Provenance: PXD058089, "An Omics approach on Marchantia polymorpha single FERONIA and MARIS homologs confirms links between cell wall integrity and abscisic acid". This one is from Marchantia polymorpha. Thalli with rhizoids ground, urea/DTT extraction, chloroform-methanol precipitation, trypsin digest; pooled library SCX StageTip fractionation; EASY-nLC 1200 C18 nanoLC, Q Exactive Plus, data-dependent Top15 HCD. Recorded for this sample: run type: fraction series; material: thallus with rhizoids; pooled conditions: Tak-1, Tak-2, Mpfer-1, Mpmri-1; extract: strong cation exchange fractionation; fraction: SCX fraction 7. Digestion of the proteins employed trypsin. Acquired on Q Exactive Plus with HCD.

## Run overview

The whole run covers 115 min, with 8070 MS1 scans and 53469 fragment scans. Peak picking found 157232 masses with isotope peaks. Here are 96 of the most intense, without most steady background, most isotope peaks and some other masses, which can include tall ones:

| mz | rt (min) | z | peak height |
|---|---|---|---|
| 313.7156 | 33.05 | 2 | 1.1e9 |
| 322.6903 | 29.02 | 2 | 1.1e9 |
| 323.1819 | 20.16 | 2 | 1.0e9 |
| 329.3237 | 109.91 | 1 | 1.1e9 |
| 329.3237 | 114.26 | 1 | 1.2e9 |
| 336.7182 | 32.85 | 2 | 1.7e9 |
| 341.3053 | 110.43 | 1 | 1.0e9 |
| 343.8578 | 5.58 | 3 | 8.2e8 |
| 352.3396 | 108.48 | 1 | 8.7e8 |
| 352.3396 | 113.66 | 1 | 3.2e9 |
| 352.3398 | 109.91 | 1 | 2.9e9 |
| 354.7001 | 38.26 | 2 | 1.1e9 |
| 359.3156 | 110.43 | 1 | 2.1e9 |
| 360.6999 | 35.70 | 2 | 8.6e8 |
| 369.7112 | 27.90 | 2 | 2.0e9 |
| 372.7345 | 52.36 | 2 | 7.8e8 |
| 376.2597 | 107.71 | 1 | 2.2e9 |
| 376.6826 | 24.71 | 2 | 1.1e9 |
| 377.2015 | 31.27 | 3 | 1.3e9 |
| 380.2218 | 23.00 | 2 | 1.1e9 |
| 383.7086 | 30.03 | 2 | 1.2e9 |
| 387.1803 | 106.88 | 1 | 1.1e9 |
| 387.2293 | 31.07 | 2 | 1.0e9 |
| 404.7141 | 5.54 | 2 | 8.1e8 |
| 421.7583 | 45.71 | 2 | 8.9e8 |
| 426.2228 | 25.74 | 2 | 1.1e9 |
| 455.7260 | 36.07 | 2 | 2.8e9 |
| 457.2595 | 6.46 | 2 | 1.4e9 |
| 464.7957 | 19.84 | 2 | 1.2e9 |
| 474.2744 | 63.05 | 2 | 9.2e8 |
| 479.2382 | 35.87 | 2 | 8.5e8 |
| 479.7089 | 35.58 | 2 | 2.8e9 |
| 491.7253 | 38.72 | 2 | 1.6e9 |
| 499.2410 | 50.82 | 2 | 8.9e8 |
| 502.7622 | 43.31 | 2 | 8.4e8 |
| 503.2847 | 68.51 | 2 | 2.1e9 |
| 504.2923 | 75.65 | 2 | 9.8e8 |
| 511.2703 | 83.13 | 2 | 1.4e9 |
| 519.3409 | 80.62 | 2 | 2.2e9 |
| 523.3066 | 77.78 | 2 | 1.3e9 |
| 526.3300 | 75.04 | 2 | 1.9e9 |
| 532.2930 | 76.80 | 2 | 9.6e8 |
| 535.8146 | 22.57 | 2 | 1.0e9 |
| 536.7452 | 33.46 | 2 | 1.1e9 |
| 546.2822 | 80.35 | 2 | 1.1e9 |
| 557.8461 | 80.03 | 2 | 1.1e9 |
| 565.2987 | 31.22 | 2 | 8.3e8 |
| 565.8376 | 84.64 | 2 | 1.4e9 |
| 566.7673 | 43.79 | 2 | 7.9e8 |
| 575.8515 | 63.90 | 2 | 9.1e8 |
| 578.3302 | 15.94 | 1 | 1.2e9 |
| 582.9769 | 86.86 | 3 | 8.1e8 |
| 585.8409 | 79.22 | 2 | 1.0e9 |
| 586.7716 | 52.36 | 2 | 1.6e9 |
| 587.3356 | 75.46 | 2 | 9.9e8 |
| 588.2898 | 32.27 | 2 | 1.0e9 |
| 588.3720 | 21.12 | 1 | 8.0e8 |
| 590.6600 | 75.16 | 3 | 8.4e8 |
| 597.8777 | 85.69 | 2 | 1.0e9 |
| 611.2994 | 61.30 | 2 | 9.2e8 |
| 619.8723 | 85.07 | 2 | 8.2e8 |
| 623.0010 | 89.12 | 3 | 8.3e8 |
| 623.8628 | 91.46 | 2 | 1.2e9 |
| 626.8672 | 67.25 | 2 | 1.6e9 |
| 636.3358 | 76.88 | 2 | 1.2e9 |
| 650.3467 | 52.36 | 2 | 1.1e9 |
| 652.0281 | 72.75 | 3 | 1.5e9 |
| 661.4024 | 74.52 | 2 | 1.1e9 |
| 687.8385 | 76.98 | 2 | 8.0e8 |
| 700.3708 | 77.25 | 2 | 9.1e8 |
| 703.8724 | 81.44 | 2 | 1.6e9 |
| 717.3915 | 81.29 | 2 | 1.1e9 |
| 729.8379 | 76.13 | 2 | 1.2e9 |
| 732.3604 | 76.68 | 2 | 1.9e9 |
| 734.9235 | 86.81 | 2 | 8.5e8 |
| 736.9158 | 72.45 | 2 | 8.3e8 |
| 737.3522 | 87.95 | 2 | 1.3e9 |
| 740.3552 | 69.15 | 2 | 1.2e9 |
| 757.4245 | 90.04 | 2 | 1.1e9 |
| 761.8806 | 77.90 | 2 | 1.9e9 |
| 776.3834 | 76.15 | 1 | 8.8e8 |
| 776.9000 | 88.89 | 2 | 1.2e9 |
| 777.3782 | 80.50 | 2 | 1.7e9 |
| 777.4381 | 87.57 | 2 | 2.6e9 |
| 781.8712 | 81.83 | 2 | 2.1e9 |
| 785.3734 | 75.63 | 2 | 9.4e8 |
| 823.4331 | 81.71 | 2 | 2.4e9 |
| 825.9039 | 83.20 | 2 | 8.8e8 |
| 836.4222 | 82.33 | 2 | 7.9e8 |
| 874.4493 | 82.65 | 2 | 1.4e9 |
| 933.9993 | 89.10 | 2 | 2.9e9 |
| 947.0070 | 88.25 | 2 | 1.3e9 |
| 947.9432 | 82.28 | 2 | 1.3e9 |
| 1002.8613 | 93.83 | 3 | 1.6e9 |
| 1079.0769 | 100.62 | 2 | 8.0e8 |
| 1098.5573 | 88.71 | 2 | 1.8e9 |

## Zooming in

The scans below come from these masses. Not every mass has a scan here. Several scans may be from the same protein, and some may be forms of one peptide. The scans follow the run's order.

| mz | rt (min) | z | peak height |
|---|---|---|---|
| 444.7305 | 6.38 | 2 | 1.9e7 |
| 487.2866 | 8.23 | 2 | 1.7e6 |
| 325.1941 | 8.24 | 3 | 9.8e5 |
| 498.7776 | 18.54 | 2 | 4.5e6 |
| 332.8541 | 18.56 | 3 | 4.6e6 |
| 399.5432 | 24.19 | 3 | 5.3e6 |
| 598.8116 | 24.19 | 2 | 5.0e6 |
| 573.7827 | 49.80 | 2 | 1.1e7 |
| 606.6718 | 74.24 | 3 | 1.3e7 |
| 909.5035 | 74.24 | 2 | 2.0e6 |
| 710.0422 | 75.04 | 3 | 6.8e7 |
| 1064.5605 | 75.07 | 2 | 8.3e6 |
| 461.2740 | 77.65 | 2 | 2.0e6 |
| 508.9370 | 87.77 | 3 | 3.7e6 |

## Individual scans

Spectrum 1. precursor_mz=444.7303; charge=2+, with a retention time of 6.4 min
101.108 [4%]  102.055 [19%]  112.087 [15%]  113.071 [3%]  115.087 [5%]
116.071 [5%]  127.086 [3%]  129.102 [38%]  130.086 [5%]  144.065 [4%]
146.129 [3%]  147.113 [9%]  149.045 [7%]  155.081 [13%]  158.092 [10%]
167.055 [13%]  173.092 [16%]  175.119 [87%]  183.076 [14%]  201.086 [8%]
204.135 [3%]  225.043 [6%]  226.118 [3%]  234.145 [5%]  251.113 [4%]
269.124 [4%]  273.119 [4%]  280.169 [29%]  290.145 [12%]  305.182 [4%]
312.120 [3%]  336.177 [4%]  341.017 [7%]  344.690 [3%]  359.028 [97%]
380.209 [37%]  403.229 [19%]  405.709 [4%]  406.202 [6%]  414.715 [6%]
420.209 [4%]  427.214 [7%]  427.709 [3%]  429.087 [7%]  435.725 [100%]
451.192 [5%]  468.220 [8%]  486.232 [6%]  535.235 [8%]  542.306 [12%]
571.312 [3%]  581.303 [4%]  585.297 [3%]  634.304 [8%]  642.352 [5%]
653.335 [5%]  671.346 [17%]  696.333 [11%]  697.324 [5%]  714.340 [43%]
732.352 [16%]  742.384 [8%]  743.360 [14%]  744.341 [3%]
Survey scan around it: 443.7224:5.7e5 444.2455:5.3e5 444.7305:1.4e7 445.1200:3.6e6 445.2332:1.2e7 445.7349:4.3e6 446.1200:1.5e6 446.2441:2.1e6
Interpreted peaks: 175.119 y_1; 290.145 y_2; 403.229 y_3; 280.169 y_4²⁺; 344.690 y_5²⁺; 380.209 y_6²⁺; 201.086 b_2; 486.232 b_4; 714.340 b_6; 158.092 y_1-NH3; 273.119 y_2-NH3; 542.306 y_4-NH3; 671.346 y_5-NH3; 336.177 y_5-NH3²⁺; 742.384 y_6-NH3; 183.076 b_2-H2O; 312.120 b_3-H2O; 468.220 b_4-H2O; 581.303 b_5-H2O; 696.333 b_6-H2O; 102.055 a_1; 173.092 a_2; 435.725 parent-H2O²⁺; 112.087 imm(R-NH3)
Interpretation: EAERLDR (confidence 99%)
From: protein disulfide-isomerase (AXG93_763s1270, A0A176WRD3)

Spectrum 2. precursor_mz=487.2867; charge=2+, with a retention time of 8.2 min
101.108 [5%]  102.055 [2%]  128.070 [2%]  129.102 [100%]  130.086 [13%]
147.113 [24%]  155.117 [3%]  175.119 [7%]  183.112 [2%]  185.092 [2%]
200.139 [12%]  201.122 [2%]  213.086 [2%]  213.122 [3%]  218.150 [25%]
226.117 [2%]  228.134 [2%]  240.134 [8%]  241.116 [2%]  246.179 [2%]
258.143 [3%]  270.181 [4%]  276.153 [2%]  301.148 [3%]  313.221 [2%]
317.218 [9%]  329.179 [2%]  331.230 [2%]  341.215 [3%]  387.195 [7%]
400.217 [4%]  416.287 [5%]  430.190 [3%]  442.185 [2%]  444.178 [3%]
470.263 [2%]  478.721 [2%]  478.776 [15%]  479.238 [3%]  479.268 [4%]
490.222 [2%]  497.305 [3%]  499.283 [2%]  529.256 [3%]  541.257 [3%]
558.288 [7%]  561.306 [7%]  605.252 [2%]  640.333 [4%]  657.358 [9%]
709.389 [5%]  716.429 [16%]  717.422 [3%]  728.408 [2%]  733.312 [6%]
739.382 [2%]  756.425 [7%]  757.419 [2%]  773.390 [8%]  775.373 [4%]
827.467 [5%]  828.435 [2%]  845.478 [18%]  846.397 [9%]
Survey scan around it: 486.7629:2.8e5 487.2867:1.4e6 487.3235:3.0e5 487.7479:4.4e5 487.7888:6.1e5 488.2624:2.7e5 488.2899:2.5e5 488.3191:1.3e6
Interpreted peaks: 147.113 y_1; 218.150 y_2; 317.218 y_3; 416.287 y_4; 716.429 y_7; 845.478 y_8; 258.143 b_2; 558.288 b_5; 657.358 b_6; 329.179 b_6²⁺; 756.425 b_7; 827.467 b_8; 129.102 y_1-H2O; 130.086 y_1-NH3; 200.139 y_2-H2O; 201.122 y_2-NH3; 828.435 y_8-NH3; 240.134 b_2-H2O; 241.116 b_2-NH3; 541.257 b_5-NH3; 640.333 b_6-NH3; 101.108 a_1; 478.776 parent-NH3²⁺; 270.181 int(VVA); 301.148 int(SNV); 400.217 int(SNVV); 430.190 int(ESNV); 102.055 imm(E)
Interpretation: KESNVVVAK (confidence 99%)
From: protein disulfide-isomerase (AXG93_763s1270, A0A176WRD3)

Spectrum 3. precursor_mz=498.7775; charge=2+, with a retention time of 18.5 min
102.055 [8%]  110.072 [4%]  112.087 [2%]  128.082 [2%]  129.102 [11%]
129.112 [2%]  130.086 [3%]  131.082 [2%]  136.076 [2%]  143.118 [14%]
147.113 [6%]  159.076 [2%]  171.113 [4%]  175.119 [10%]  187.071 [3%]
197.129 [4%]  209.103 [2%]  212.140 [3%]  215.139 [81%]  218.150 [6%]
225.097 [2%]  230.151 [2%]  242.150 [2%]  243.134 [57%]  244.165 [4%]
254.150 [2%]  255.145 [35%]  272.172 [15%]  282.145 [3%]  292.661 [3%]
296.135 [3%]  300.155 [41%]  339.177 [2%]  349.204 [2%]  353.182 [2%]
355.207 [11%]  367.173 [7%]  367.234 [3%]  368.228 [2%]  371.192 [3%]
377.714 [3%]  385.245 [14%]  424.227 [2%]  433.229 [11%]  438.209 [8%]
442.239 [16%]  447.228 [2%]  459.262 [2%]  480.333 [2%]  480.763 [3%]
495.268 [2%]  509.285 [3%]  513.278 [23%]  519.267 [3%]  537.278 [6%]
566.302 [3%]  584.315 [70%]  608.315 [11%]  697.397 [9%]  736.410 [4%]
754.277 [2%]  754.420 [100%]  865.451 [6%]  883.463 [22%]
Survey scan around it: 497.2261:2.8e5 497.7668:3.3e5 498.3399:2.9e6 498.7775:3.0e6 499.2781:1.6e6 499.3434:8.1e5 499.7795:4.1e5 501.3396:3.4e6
Interpreted peaks: 147.113 y_1; 218.150 y_2; 355.207 y_3; 442.239 y_4; 513.278 y_5; 584.315 y_6; 292.661 y_6²⁺; 697.397 y_7; 349.204 y_7²⁺; 754.420 y_8; 377.714 y_8²⁺; 883.463 y_9; 243.134 b_2; 300.155 b_3; 129.102 y_1-H2O; 130.086 y_1-NH3; 424.227 y_4-H2O; 495.268 y_5-H2O; 566.302 y_6-H2O; 736.410 y_8-H2O; 865.451 y_9-H2O; 433.229 y_9-H2O²⁺; 282.145 b_3-H2O; 215.139 a_2; 131.082 int(AS-CO); 143.118 int(GI-CO); 159.076 int(AS); 171.113 int(GI); 187.071 int(EG); 209.103 int(HA); 225.097 int(SH); 242.150 int(GIA); 296.135 int(ASH); 367.173 int(AASH); 371.192 int(EGIA); 102.055 imm(E); 110.072 imm(H)
Interpretation: LEGIAASHAK (confidence 99%)
From: protein disulfide-isomerase (AXG93_763s1270, A0A176WRD3)

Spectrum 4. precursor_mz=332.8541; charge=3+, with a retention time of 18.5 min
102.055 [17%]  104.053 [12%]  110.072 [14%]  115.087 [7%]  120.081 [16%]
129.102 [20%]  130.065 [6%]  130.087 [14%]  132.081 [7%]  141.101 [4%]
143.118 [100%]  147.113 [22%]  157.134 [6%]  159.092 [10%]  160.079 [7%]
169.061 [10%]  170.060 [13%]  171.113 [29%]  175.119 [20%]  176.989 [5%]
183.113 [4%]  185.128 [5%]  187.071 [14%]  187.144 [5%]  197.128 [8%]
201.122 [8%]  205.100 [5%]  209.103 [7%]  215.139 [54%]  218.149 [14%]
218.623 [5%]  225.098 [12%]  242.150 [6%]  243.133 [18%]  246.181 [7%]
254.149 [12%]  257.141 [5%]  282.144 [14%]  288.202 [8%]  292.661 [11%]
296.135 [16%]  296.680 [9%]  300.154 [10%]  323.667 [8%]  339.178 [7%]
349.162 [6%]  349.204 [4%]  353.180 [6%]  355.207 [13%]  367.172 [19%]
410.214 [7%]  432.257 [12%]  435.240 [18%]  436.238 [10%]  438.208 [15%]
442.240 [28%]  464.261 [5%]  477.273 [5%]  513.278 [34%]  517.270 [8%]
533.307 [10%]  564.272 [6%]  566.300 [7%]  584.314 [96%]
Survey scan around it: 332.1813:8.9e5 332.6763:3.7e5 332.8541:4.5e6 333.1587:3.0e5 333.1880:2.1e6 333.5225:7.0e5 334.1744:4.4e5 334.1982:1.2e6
The same neutral mass as scan 3, at another charge and at about the same time. Recurring here: scan 3's y_1, y_2, y_3, y_4, y_5, y_6, y_6²⁺ and y_7²⁺.
Interpreted peaks: 147.113 y_1; 218.149 y_2; 355.207 y_3; 442.240 y_4; 513.278 y_5; 257.141 y_5²⁺; 584.314 y_6; 292.661 y_6²⁺; 349.204 y_7²⁺; 243.133 b_2; 300.154 b_3; 129.102 y_1-H2O; 130.087 y_1-NH3; 201.122 y_2-NH3; 566.300 y_6-H2O; 282.144 b_3-H2O; 215.139 a_2; 242.150 int(GIA); 296.135 int(ASH); 367.172 int(AASH); 102.055 imm(E); 110.072 imm(H)
Interpretation: LEGIAASHAK (confidence 99%)
From: protein disulfide-isomerase (AXG93_763s1270, A0A176WRD3)

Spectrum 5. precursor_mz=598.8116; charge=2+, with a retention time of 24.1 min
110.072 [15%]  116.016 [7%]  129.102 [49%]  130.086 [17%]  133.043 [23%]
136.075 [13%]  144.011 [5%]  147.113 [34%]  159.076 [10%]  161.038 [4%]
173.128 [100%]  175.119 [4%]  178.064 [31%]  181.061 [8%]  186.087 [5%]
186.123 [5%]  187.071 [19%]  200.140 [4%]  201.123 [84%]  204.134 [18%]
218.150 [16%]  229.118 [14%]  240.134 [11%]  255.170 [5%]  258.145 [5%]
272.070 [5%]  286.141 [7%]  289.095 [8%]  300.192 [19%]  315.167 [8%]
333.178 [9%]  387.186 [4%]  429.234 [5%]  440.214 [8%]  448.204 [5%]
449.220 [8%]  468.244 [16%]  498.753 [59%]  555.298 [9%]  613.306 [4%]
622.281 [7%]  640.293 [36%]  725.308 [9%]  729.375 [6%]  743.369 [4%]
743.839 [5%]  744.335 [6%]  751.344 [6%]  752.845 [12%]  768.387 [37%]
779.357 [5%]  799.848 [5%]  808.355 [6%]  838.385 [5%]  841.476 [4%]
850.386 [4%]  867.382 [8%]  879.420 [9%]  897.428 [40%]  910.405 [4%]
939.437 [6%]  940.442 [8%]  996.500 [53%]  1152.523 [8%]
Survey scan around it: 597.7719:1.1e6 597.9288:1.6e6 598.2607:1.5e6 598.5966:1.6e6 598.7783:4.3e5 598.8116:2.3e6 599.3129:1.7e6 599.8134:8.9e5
Interpreted peaks: 147.113 y_1; 218.150 y_2; 468.244 y_4; 640.293 y_6; 768.387 y_7; 897.428 y_8; 449.220 y_8²⁺; 996.500 y_9; 498.753 y_9²⁺; 555.298 y_10²⁺; 201.123 b_2; 300.192 b_3; 429.234 b_4; 729.375 b_7; 129.102 y_1-H2O; 130.086 y_1-NH3; 200.140 y_2-H2O; 622.281 y_6-H2O; 879.420 y_8-H2O; 440.214 y_8-H2O²⁺; 173.128 a_2; 186.123 int(KG); 229.118 int(VE); 240.134 int(EK-H2O); 258.145 int(EK); 315.167 int(EKG); 136.075 imm(Y)
Interpretation: SIVEKGDSYAK (confidence 99%)
From: protein disulfide-isomerase (AXG93_763s1270, A0A176WRD3)
Likely also present: C(+57.02)QGGANAGHTIYNDEGK/3 at m/z 597.93, with 204.134 y_2; 289.095 b_2; 333.178 y_3; 448.204 y_4; 725.308 y_6; 939.437 y_8

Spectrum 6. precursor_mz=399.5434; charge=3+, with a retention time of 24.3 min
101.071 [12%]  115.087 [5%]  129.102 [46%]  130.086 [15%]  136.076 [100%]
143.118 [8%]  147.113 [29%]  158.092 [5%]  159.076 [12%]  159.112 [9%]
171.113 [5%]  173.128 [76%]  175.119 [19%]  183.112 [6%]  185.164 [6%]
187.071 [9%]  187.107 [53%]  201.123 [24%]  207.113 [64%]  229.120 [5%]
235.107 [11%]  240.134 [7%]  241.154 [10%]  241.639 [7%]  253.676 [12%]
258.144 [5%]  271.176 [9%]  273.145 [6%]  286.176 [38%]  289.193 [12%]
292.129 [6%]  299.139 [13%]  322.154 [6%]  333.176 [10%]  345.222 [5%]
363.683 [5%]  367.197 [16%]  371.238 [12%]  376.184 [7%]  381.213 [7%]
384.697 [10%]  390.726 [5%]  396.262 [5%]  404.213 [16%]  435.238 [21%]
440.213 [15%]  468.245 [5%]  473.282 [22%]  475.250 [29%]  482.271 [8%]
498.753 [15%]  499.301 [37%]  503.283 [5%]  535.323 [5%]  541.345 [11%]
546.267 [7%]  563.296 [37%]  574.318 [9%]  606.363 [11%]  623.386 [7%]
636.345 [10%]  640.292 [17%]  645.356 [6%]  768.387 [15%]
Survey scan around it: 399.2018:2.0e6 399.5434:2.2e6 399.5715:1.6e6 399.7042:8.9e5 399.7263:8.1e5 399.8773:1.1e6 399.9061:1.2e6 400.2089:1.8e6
Same neutral mass as scan 5, in a different charge state and at about the same time. Shared peaks include that scan's b_2, y_1, y_4, y_6, y_7 and y_9²⁺.
Interpreted peaks: 147.113 y_1; 381.213 y_3; 468.245 y_4; 640.292 y_6; 768.387 y_7; 384.697 y_7²⁺; 498.753 y_9²⁺; 201.123 b_2; 129.102 y_1-H2O; 130.086 y_1-NH3; 376.184 y_7-NH3²⁺; 440.213 y_8-H2O²⁺; 183.112 b_2-H2O; 173.128 a_2; 136.076 imm(Y)
Interpretation: SIVEKGDSYAK (confidence 99%)
From: protein disulfide-isomerase (AXG93_763s1270, A0A176WRD3)
Likely also present: QVKPVAVAAGEK/3 at m/z 399.57, with 333.176 y_3; 404.213 y_4; 475.250 y_5; 574.318 y_6; 623.386 b_6; 645.356 y_7

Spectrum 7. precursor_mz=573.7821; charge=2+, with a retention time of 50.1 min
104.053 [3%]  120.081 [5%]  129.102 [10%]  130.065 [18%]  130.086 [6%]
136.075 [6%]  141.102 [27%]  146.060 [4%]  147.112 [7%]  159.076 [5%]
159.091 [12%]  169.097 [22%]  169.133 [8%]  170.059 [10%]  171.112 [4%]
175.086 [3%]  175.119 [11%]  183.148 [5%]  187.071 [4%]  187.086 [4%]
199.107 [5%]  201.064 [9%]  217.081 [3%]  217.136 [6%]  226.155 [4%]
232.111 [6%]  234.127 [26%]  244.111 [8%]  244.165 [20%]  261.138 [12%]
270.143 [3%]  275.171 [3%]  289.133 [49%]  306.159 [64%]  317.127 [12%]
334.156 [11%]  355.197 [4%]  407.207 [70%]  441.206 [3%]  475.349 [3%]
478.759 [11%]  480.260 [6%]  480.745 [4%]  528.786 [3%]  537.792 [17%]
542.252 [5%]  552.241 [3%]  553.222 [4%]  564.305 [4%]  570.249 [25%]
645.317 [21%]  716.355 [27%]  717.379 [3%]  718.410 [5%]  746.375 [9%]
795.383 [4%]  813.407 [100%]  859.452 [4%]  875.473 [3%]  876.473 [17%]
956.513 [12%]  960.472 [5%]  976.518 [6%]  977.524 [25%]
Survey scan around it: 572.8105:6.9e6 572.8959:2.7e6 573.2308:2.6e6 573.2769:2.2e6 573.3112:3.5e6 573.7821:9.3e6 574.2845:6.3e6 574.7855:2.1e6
Interpreted peaks: 147.112 y_1; 244.165 y_2; 645.317 y_6; 716.355 y_7; 813.407 y_8; 407.207 y_8²⁺; 960.472 y_9; 480.745 y_9²⁺; 334.156 b_2; 129.102 y_1-H2O; 130.086 y_1-NH3; 226.155 y_2-H2O; 355.197 y_3-H2O; 306.159 a_2; 141.102 int(PA-CO); 169.097 int(PA); 441.206 int(PAGSQ); 570.249 int(PAGSQE); 120.081 imm(F); 159.091 imm(W)
Interpretation: WFPAGSQEPK (confidence 99%)
From: protein disulfide-isomerase (AXG93_763s1270, A0A176WRD3)

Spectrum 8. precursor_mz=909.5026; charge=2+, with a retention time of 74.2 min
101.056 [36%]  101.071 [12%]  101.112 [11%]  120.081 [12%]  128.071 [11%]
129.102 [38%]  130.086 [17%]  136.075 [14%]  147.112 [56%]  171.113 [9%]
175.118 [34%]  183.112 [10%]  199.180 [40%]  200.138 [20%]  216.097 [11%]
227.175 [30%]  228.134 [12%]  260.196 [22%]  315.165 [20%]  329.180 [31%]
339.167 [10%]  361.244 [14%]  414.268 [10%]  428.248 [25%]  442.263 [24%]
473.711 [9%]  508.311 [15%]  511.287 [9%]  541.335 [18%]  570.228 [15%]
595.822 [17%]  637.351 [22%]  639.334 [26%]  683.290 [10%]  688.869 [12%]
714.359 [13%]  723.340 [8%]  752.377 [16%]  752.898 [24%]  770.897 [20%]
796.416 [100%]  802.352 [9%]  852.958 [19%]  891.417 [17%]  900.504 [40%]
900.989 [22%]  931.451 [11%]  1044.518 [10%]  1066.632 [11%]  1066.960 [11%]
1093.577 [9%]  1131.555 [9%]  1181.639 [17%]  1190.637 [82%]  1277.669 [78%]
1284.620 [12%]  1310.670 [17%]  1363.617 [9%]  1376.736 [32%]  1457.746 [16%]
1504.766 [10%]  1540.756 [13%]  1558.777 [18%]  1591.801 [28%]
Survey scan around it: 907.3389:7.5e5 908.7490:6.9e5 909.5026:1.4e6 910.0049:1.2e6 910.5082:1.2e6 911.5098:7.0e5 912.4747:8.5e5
Interpreted peaks: 147.112 y_1; 260.196 y_2; 361.244 y_3; 508.311 y_4; 637.351 y_5; 752.377 y_6; 1093.577 y_9; 1190.637 y_10; 595.822 y_10²⁺; 1277.669 y_11; 639.334 y_11²⁺; 1376.736 y_12; 688.869 y_12²⁺; 752.898 y_14²⁺; 796.416 y_15²⁺; 852.958 y_16²⁺; 227.175 b_2; 442.263 b_5; 541.335 b_6; 1066.632 b_11; 1181.639 b_12; 1310.670 b_13; 1457.746 b_14; 129.102 y_1-H2O; 130.086 y_1-NH3; 770.897 b_15-H2O²⁺; 199.180 a_2; 414.268 a_5; 900.504 parent-H2O²⁺; 900.989 parent-NH3²⁺; 171.113 int(AV); 216.097 int(SGA); 228.134 int(GAV); 315.165 int(SGAV); 329.180 int(LSGA); 120.081 imm(F)
Interpretation: ILSGAVSPNKVDEFTIK (confidence 99%)
From: protein disulfide-isomerase (AXG93_763s1270, A0A176WRD3)

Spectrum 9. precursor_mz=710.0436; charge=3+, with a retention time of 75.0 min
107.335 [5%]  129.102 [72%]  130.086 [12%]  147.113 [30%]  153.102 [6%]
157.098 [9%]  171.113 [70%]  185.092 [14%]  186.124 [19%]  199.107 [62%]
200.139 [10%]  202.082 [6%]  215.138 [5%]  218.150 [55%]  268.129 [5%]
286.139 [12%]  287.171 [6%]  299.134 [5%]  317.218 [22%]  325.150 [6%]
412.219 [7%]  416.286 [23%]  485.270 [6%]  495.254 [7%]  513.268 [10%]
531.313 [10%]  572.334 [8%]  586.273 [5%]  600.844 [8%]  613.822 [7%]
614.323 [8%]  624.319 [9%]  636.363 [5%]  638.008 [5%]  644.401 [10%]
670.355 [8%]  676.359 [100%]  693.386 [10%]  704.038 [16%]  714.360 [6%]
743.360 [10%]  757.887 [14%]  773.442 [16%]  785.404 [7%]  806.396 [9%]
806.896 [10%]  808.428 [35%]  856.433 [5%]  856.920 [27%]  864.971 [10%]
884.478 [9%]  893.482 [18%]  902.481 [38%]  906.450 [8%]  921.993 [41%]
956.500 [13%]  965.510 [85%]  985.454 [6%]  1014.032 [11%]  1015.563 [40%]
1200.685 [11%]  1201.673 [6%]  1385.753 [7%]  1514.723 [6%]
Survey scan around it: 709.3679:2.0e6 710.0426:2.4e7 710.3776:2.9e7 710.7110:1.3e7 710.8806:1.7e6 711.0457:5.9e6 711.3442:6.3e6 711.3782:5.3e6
Interpreted peaks: 147.113 y_1; 218.150 y_2; 317.218 y_3; 416.286 y_4; 531.313 y_5; 644.401 y_6; 773.442 y_7; 902.481 y_8; 1015.563 y_9; 572.334 y_10²⁺; 1200.685 y_11; 600.844 y_11²⁺; 636.363 y_12²⁺; 1385.753 y_13; 693.386 y_13²⁺; 808.428 y_15²⁺; 864.971 y_16²⁺; 893.482 y_17²⁺; 921.993 y_18²⁺; 965.510 y_19²⁺; 1014.032 y_20²⁺; 676.359 y_20³⁺; 199.107 b_2; 286.139 b_3; 513.268 b_6; 743.360 b_8; 985.454 b_11; 613.822 b_13²⁺; 856.920 b_17²⁺; 906.450 b_18²⁺; 129.102 y_1-H2O; 130.086 y_1-NH3; 200.139 y_2-H2O; 884.478 y_8-H2O; 956.500 y_19-H2O²⁺; 268.129 b_3-H2O; 325.150 b_4-H2O; 495.254 b_6-H2O; 171.113 a_2; 485.270 a_6; 704.038 parent-H2O³⁺; 157.098 int(PS-CO); 185.092 int(PS); 186.124 int(GK); 202.082 int(SGG); 215.138 int(LT); 299.134 int(PSGG); 412.219 int(PSGGL); 614.323 b_13²⁺ M+1
Interpretation: TPSGGLTENAGKIEELDVVAK (confidence 99%)
From: protein disulfide-isomerase (AXG93_763s1270, A0A176WRD3)

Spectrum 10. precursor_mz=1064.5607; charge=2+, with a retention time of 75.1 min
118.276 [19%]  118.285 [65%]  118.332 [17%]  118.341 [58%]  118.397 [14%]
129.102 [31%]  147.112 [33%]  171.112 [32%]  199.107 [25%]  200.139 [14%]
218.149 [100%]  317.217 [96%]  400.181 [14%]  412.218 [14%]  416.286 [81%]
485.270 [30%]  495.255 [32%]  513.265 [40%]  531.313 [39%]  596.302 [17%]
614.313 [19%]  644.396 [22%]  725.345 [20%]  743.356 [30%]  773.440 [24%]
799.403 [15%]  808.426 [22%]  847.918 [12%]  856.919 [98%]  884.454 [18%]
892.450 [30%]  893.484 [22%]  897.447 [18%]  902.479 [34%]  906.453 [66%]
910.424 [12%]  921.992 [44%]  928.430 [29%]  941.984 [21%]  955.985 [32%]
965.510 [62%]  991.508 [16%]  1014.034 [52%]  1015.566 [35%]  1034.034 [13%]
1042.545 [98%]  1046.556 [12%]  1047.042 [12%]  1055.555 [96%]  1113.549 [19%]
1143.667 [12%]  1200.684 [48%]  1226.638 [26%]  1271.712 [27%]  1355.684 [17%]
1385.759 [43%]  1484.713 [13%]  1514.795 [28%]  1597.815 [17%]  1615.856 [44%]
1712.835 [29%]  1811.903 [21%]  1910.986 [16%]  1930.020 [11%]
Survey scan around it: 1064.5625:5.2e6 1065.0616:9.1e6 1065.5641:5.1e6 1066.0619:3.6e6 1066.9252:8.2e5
Same neutral mass as scan 9, at another charge and at about the same time. Shared peaks include that scan's y_9, y_11, y_13, y_15²⁺, y_17²⁺, y_18²⁺, y_19²⁺ and y_20²⁺.
Interpreted peaks: 147.112 y_1; 218.149 y_2; 317.217 y_3; 416.286 y_4; 531.313 y_5; 644.396 y_6; 773.440 y_7; 902.479 y_8; 1015.566 y_9; 1143.667 y_10; 1200.684 y_11; 1271.712 y_12; 1385.759 y_13; 1514.795 y_14; 1615.856 y_15; 808.426 y_15²⁺; 893.484 y_17²⁺; 921.992 y_18²⁺; 1930.020 y_19; 965.510 y_19²⁺; 1014.034 y_20²⁺; 199.107 b_2; 400.181 b_5; 513.265 b_6; 614.313 b_7; 743.356 b_8; 928.430 b_10; 1113.549 b_12; 1226.638 b_13; 1355.684 b_14; 1484.713 b_15; 1597.815 b_16; 799.403 b_16²⁺; 1712.835 b_17; 856.919 b_17²⁺; 1811.903 b_18; 906.453 b_18²⁺; 1910.986 b_19; 955.985 b_19²⁺; 991.508 b_20²⁺; 129.102 y_1-H2O; 200.139 y_2-H2O; 495.255 b_6-H2O; 596.302 b_7-H2O; 725.345 b_8-H2O; 910.424 b_10-H2O; 847.918 b_17-H2O²⁺; 897.447 b_18-H2O²⁺; 171.112 a_2; 485.270 a_6; 1055.555 parent-H2O²⁺; 412.218 int(PSGGL)
Interpretation: TPSGGLTENAGKIEELDVVAK (confidence 99%)
From: protein disulfide-isomerase (AXG93_763s1270, A0A176WRD3)

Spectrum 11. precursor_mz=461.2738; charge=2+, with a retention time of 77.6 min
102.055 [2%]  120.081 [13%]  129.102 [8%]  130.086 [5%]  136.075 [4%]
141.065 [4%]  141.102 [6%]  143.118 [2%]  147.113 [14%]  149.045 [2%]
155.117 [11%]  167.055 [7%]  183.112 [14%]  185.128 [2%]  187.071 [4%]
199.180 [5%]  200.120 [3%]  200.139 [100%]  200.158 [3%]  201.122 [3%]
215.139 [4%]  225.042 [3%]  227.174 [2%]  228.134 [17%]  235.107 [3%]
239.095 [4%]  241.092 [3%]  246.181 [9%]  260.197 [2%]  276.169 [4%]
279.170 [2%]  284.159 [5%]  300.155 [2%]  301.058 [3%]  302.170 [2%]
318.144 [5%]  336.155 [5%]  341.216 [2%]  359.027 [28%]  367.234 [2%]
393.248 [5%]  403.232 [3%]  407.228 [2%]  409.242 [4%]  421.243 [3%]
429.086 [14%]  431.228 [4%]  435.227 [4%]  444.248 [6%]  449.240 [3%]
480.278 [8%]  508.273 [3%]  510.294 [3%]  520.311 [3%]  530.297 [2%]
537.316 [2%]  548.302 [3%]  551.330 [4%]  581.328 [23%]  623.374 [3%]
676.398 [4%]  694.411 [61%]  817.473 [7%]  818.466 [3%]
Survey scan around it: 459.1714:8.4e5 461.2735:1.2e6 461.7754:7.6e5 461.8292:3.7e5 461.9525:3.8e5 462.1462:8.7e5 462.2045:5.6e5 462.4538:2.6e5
Interpreted peaks: 147.113 y_1; 246.181 y_2; 393.248 y_3; 480.278 y_4; 581.328 y_5; 694.411 y_6; 228.134 b_2; 341.216 b_3; 129.102 y_1-H2O; 130.086 y_1-NH3; 676.398 y_6-H2O; 200.139 a_2; 199.180 int(IL-CO); 215.139 int(LT); 227.174 int(IL); 235.107 int(SF); 284.159 int(LTS-H2O); 302.170 int(LTS); 318.144 int(TSF-H2O); 336.155 int(TSF); 449.240 int(LTSF); 120.081 imm(F)
Interpretation: NILTSFVK (confidence 99%)
From: protein disulfide-isomerase (AXG93_763s1270, A0A176WRD3)

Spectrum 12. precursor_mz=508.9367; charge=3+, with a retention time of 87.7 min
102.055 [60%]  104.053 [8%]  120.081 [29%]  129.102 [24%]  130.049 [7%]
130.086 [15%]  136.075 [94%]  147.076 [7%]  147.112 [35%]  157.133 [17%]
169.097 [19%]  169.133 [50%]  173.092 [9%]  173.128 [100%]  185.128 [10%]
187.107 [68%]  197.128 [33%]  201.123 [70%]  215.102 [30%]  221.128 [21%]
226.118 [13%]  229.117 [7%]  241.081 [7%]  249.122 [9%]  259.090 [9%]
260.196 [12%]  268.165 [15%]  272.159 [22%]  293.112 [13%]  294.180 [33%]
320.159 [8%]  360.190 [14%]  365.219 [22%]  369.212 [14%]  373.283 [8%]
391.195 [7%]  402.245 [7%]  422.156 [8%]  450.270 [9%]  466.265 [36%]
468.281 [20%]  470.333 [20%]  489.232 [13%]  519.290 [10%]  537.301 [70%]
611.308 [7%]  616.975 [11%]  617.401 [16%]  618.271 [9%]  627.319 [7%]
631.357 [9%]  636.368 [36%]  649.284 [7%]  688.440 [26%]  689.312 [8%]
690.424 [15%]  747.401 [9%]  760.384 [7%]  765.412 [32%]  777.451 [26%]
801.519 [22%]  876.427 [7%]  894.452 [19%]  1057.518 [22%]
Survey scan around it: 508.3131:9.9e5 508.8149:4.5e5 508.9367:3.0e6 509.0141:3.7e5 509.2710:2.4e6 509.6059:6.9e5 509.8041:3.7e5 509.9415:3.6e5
Interpreted peaks: 147.112 y_1; 294.180 y_2; 365.219 y_3; 466.265 y_4; 537.301 y_5; 636.368 y_6; 765.412 y_7; 894.452 y_8; 1057.518 y_9; 627.319 y_11²⁺; 201.123 b_2; 272.159 b_3; 369.212 b_4; 468.281 b_5; 760.384 b_7; 129.102 y_1-H2O; 130.086 y_1-NH3; 519.290 y_5-H2O; 747.401 y_7-H2O; 450.270 b_5-H2O; 173.128 a_2; 157.133 int(LA-CO); 169.097 int(AP); 169.133 int(PV-CO); 173.092 int(AT); 185.128 int(LA); 197.128 int(PV); 229.117 int(EV); 241.081 int(EE-H2O); 259.090 int(EE); 268.165 int(APV); 293.112 int(YE); 320.159 int(TAF); 360.190 int(PVY); 391.195 int(ATAF); 422.156 int(YEE); 489.232 int(PVYE); 618.271 int(PVYEE); 102.055 imm(E); 120.081 imm(F); 136.075 imm(Y)
Interpretation: SLAPVYEEVATAFK (confidence 99%)
From: protein disulfide-isomerase (AXG93_763s1270, A0A176WRD3)
Likely also present: DVIAFPILK/2 at m/z 508.31, with 215.102 b_2; 260.196 y_2; 373.283 y_3; 470.333 y_4; 617.401 y_5; 688.440 y_6; 801.519 y_7

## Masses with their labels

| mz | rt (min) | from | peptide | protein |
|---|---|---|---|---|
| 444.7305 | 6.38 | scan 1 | EAERLDR | protein disulfide-isomerase (A0A176WRD3) |
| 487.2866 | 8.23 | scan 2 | KESNVVVAK | protein disulfide-isomerase (A0A176WRD3) |
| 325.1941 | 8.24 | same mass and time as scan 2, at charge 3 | KESNVVVAK | protein disulfide-isomerase (A0A176WRD3) |
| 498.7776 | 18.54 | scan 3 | LEGIAASHAK | protein disulfide-isomerase (A0A176WRD3) |
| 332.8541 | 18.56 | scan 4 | LEGIAASHAK | protein disulfide-isomerase (A0A176WRD3) |
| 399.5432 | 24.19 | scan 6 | SIVEKGDSYAK | protein disulfide-isomerase (A0A176WRD3) |
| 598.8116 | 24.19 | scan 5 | SIVEKGDSYAK | protein disulfide-isomerase (A0A176WRD3) |
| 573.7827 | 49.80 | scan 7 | WFPAGSQEPK | protein disulfide-isomerase (A0A176WRD3) |
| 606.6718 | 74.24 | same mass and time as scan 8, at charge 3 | ILSGAVSPNKVDEFTIK | protein disulfide-isomerase (A0A176WRD3) |
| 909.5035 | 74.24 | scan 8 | ILSGAVSPNKVDEFTIK | protein disulfide-isomerase (A0A176WRD3) |
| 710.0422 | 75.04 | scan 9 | TPSGGLTENAGKIEELDVVAK | protein disulfide-isomerase (A0A176WRD3) |
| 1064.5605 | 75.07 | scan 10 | TPSGGLTENAGKIEELDVVAK | protein disulfide-isomerase (A0A176WRD3) |
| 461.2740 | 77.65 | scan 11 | NILTSFVK | protein disulfide-isomerase (A0A176WRD3) |
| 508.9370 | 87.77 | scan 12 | SLAPVYEEVATAFK | protein disulfide-isomerase (A0A176WRD3) |

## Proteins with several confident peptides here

- Scans 1, 2, 3, 4, 5, 6, 7, 8, 9, 10, 11 and 12: 9 peptides of protein disulfide-isomerase (AXG93_763s1270, A0A176WRD3). These scans cover residues 106-115, 180-202, 258-278, 302-311, 319-329, 331-354 and 356-363 of its 365 residues.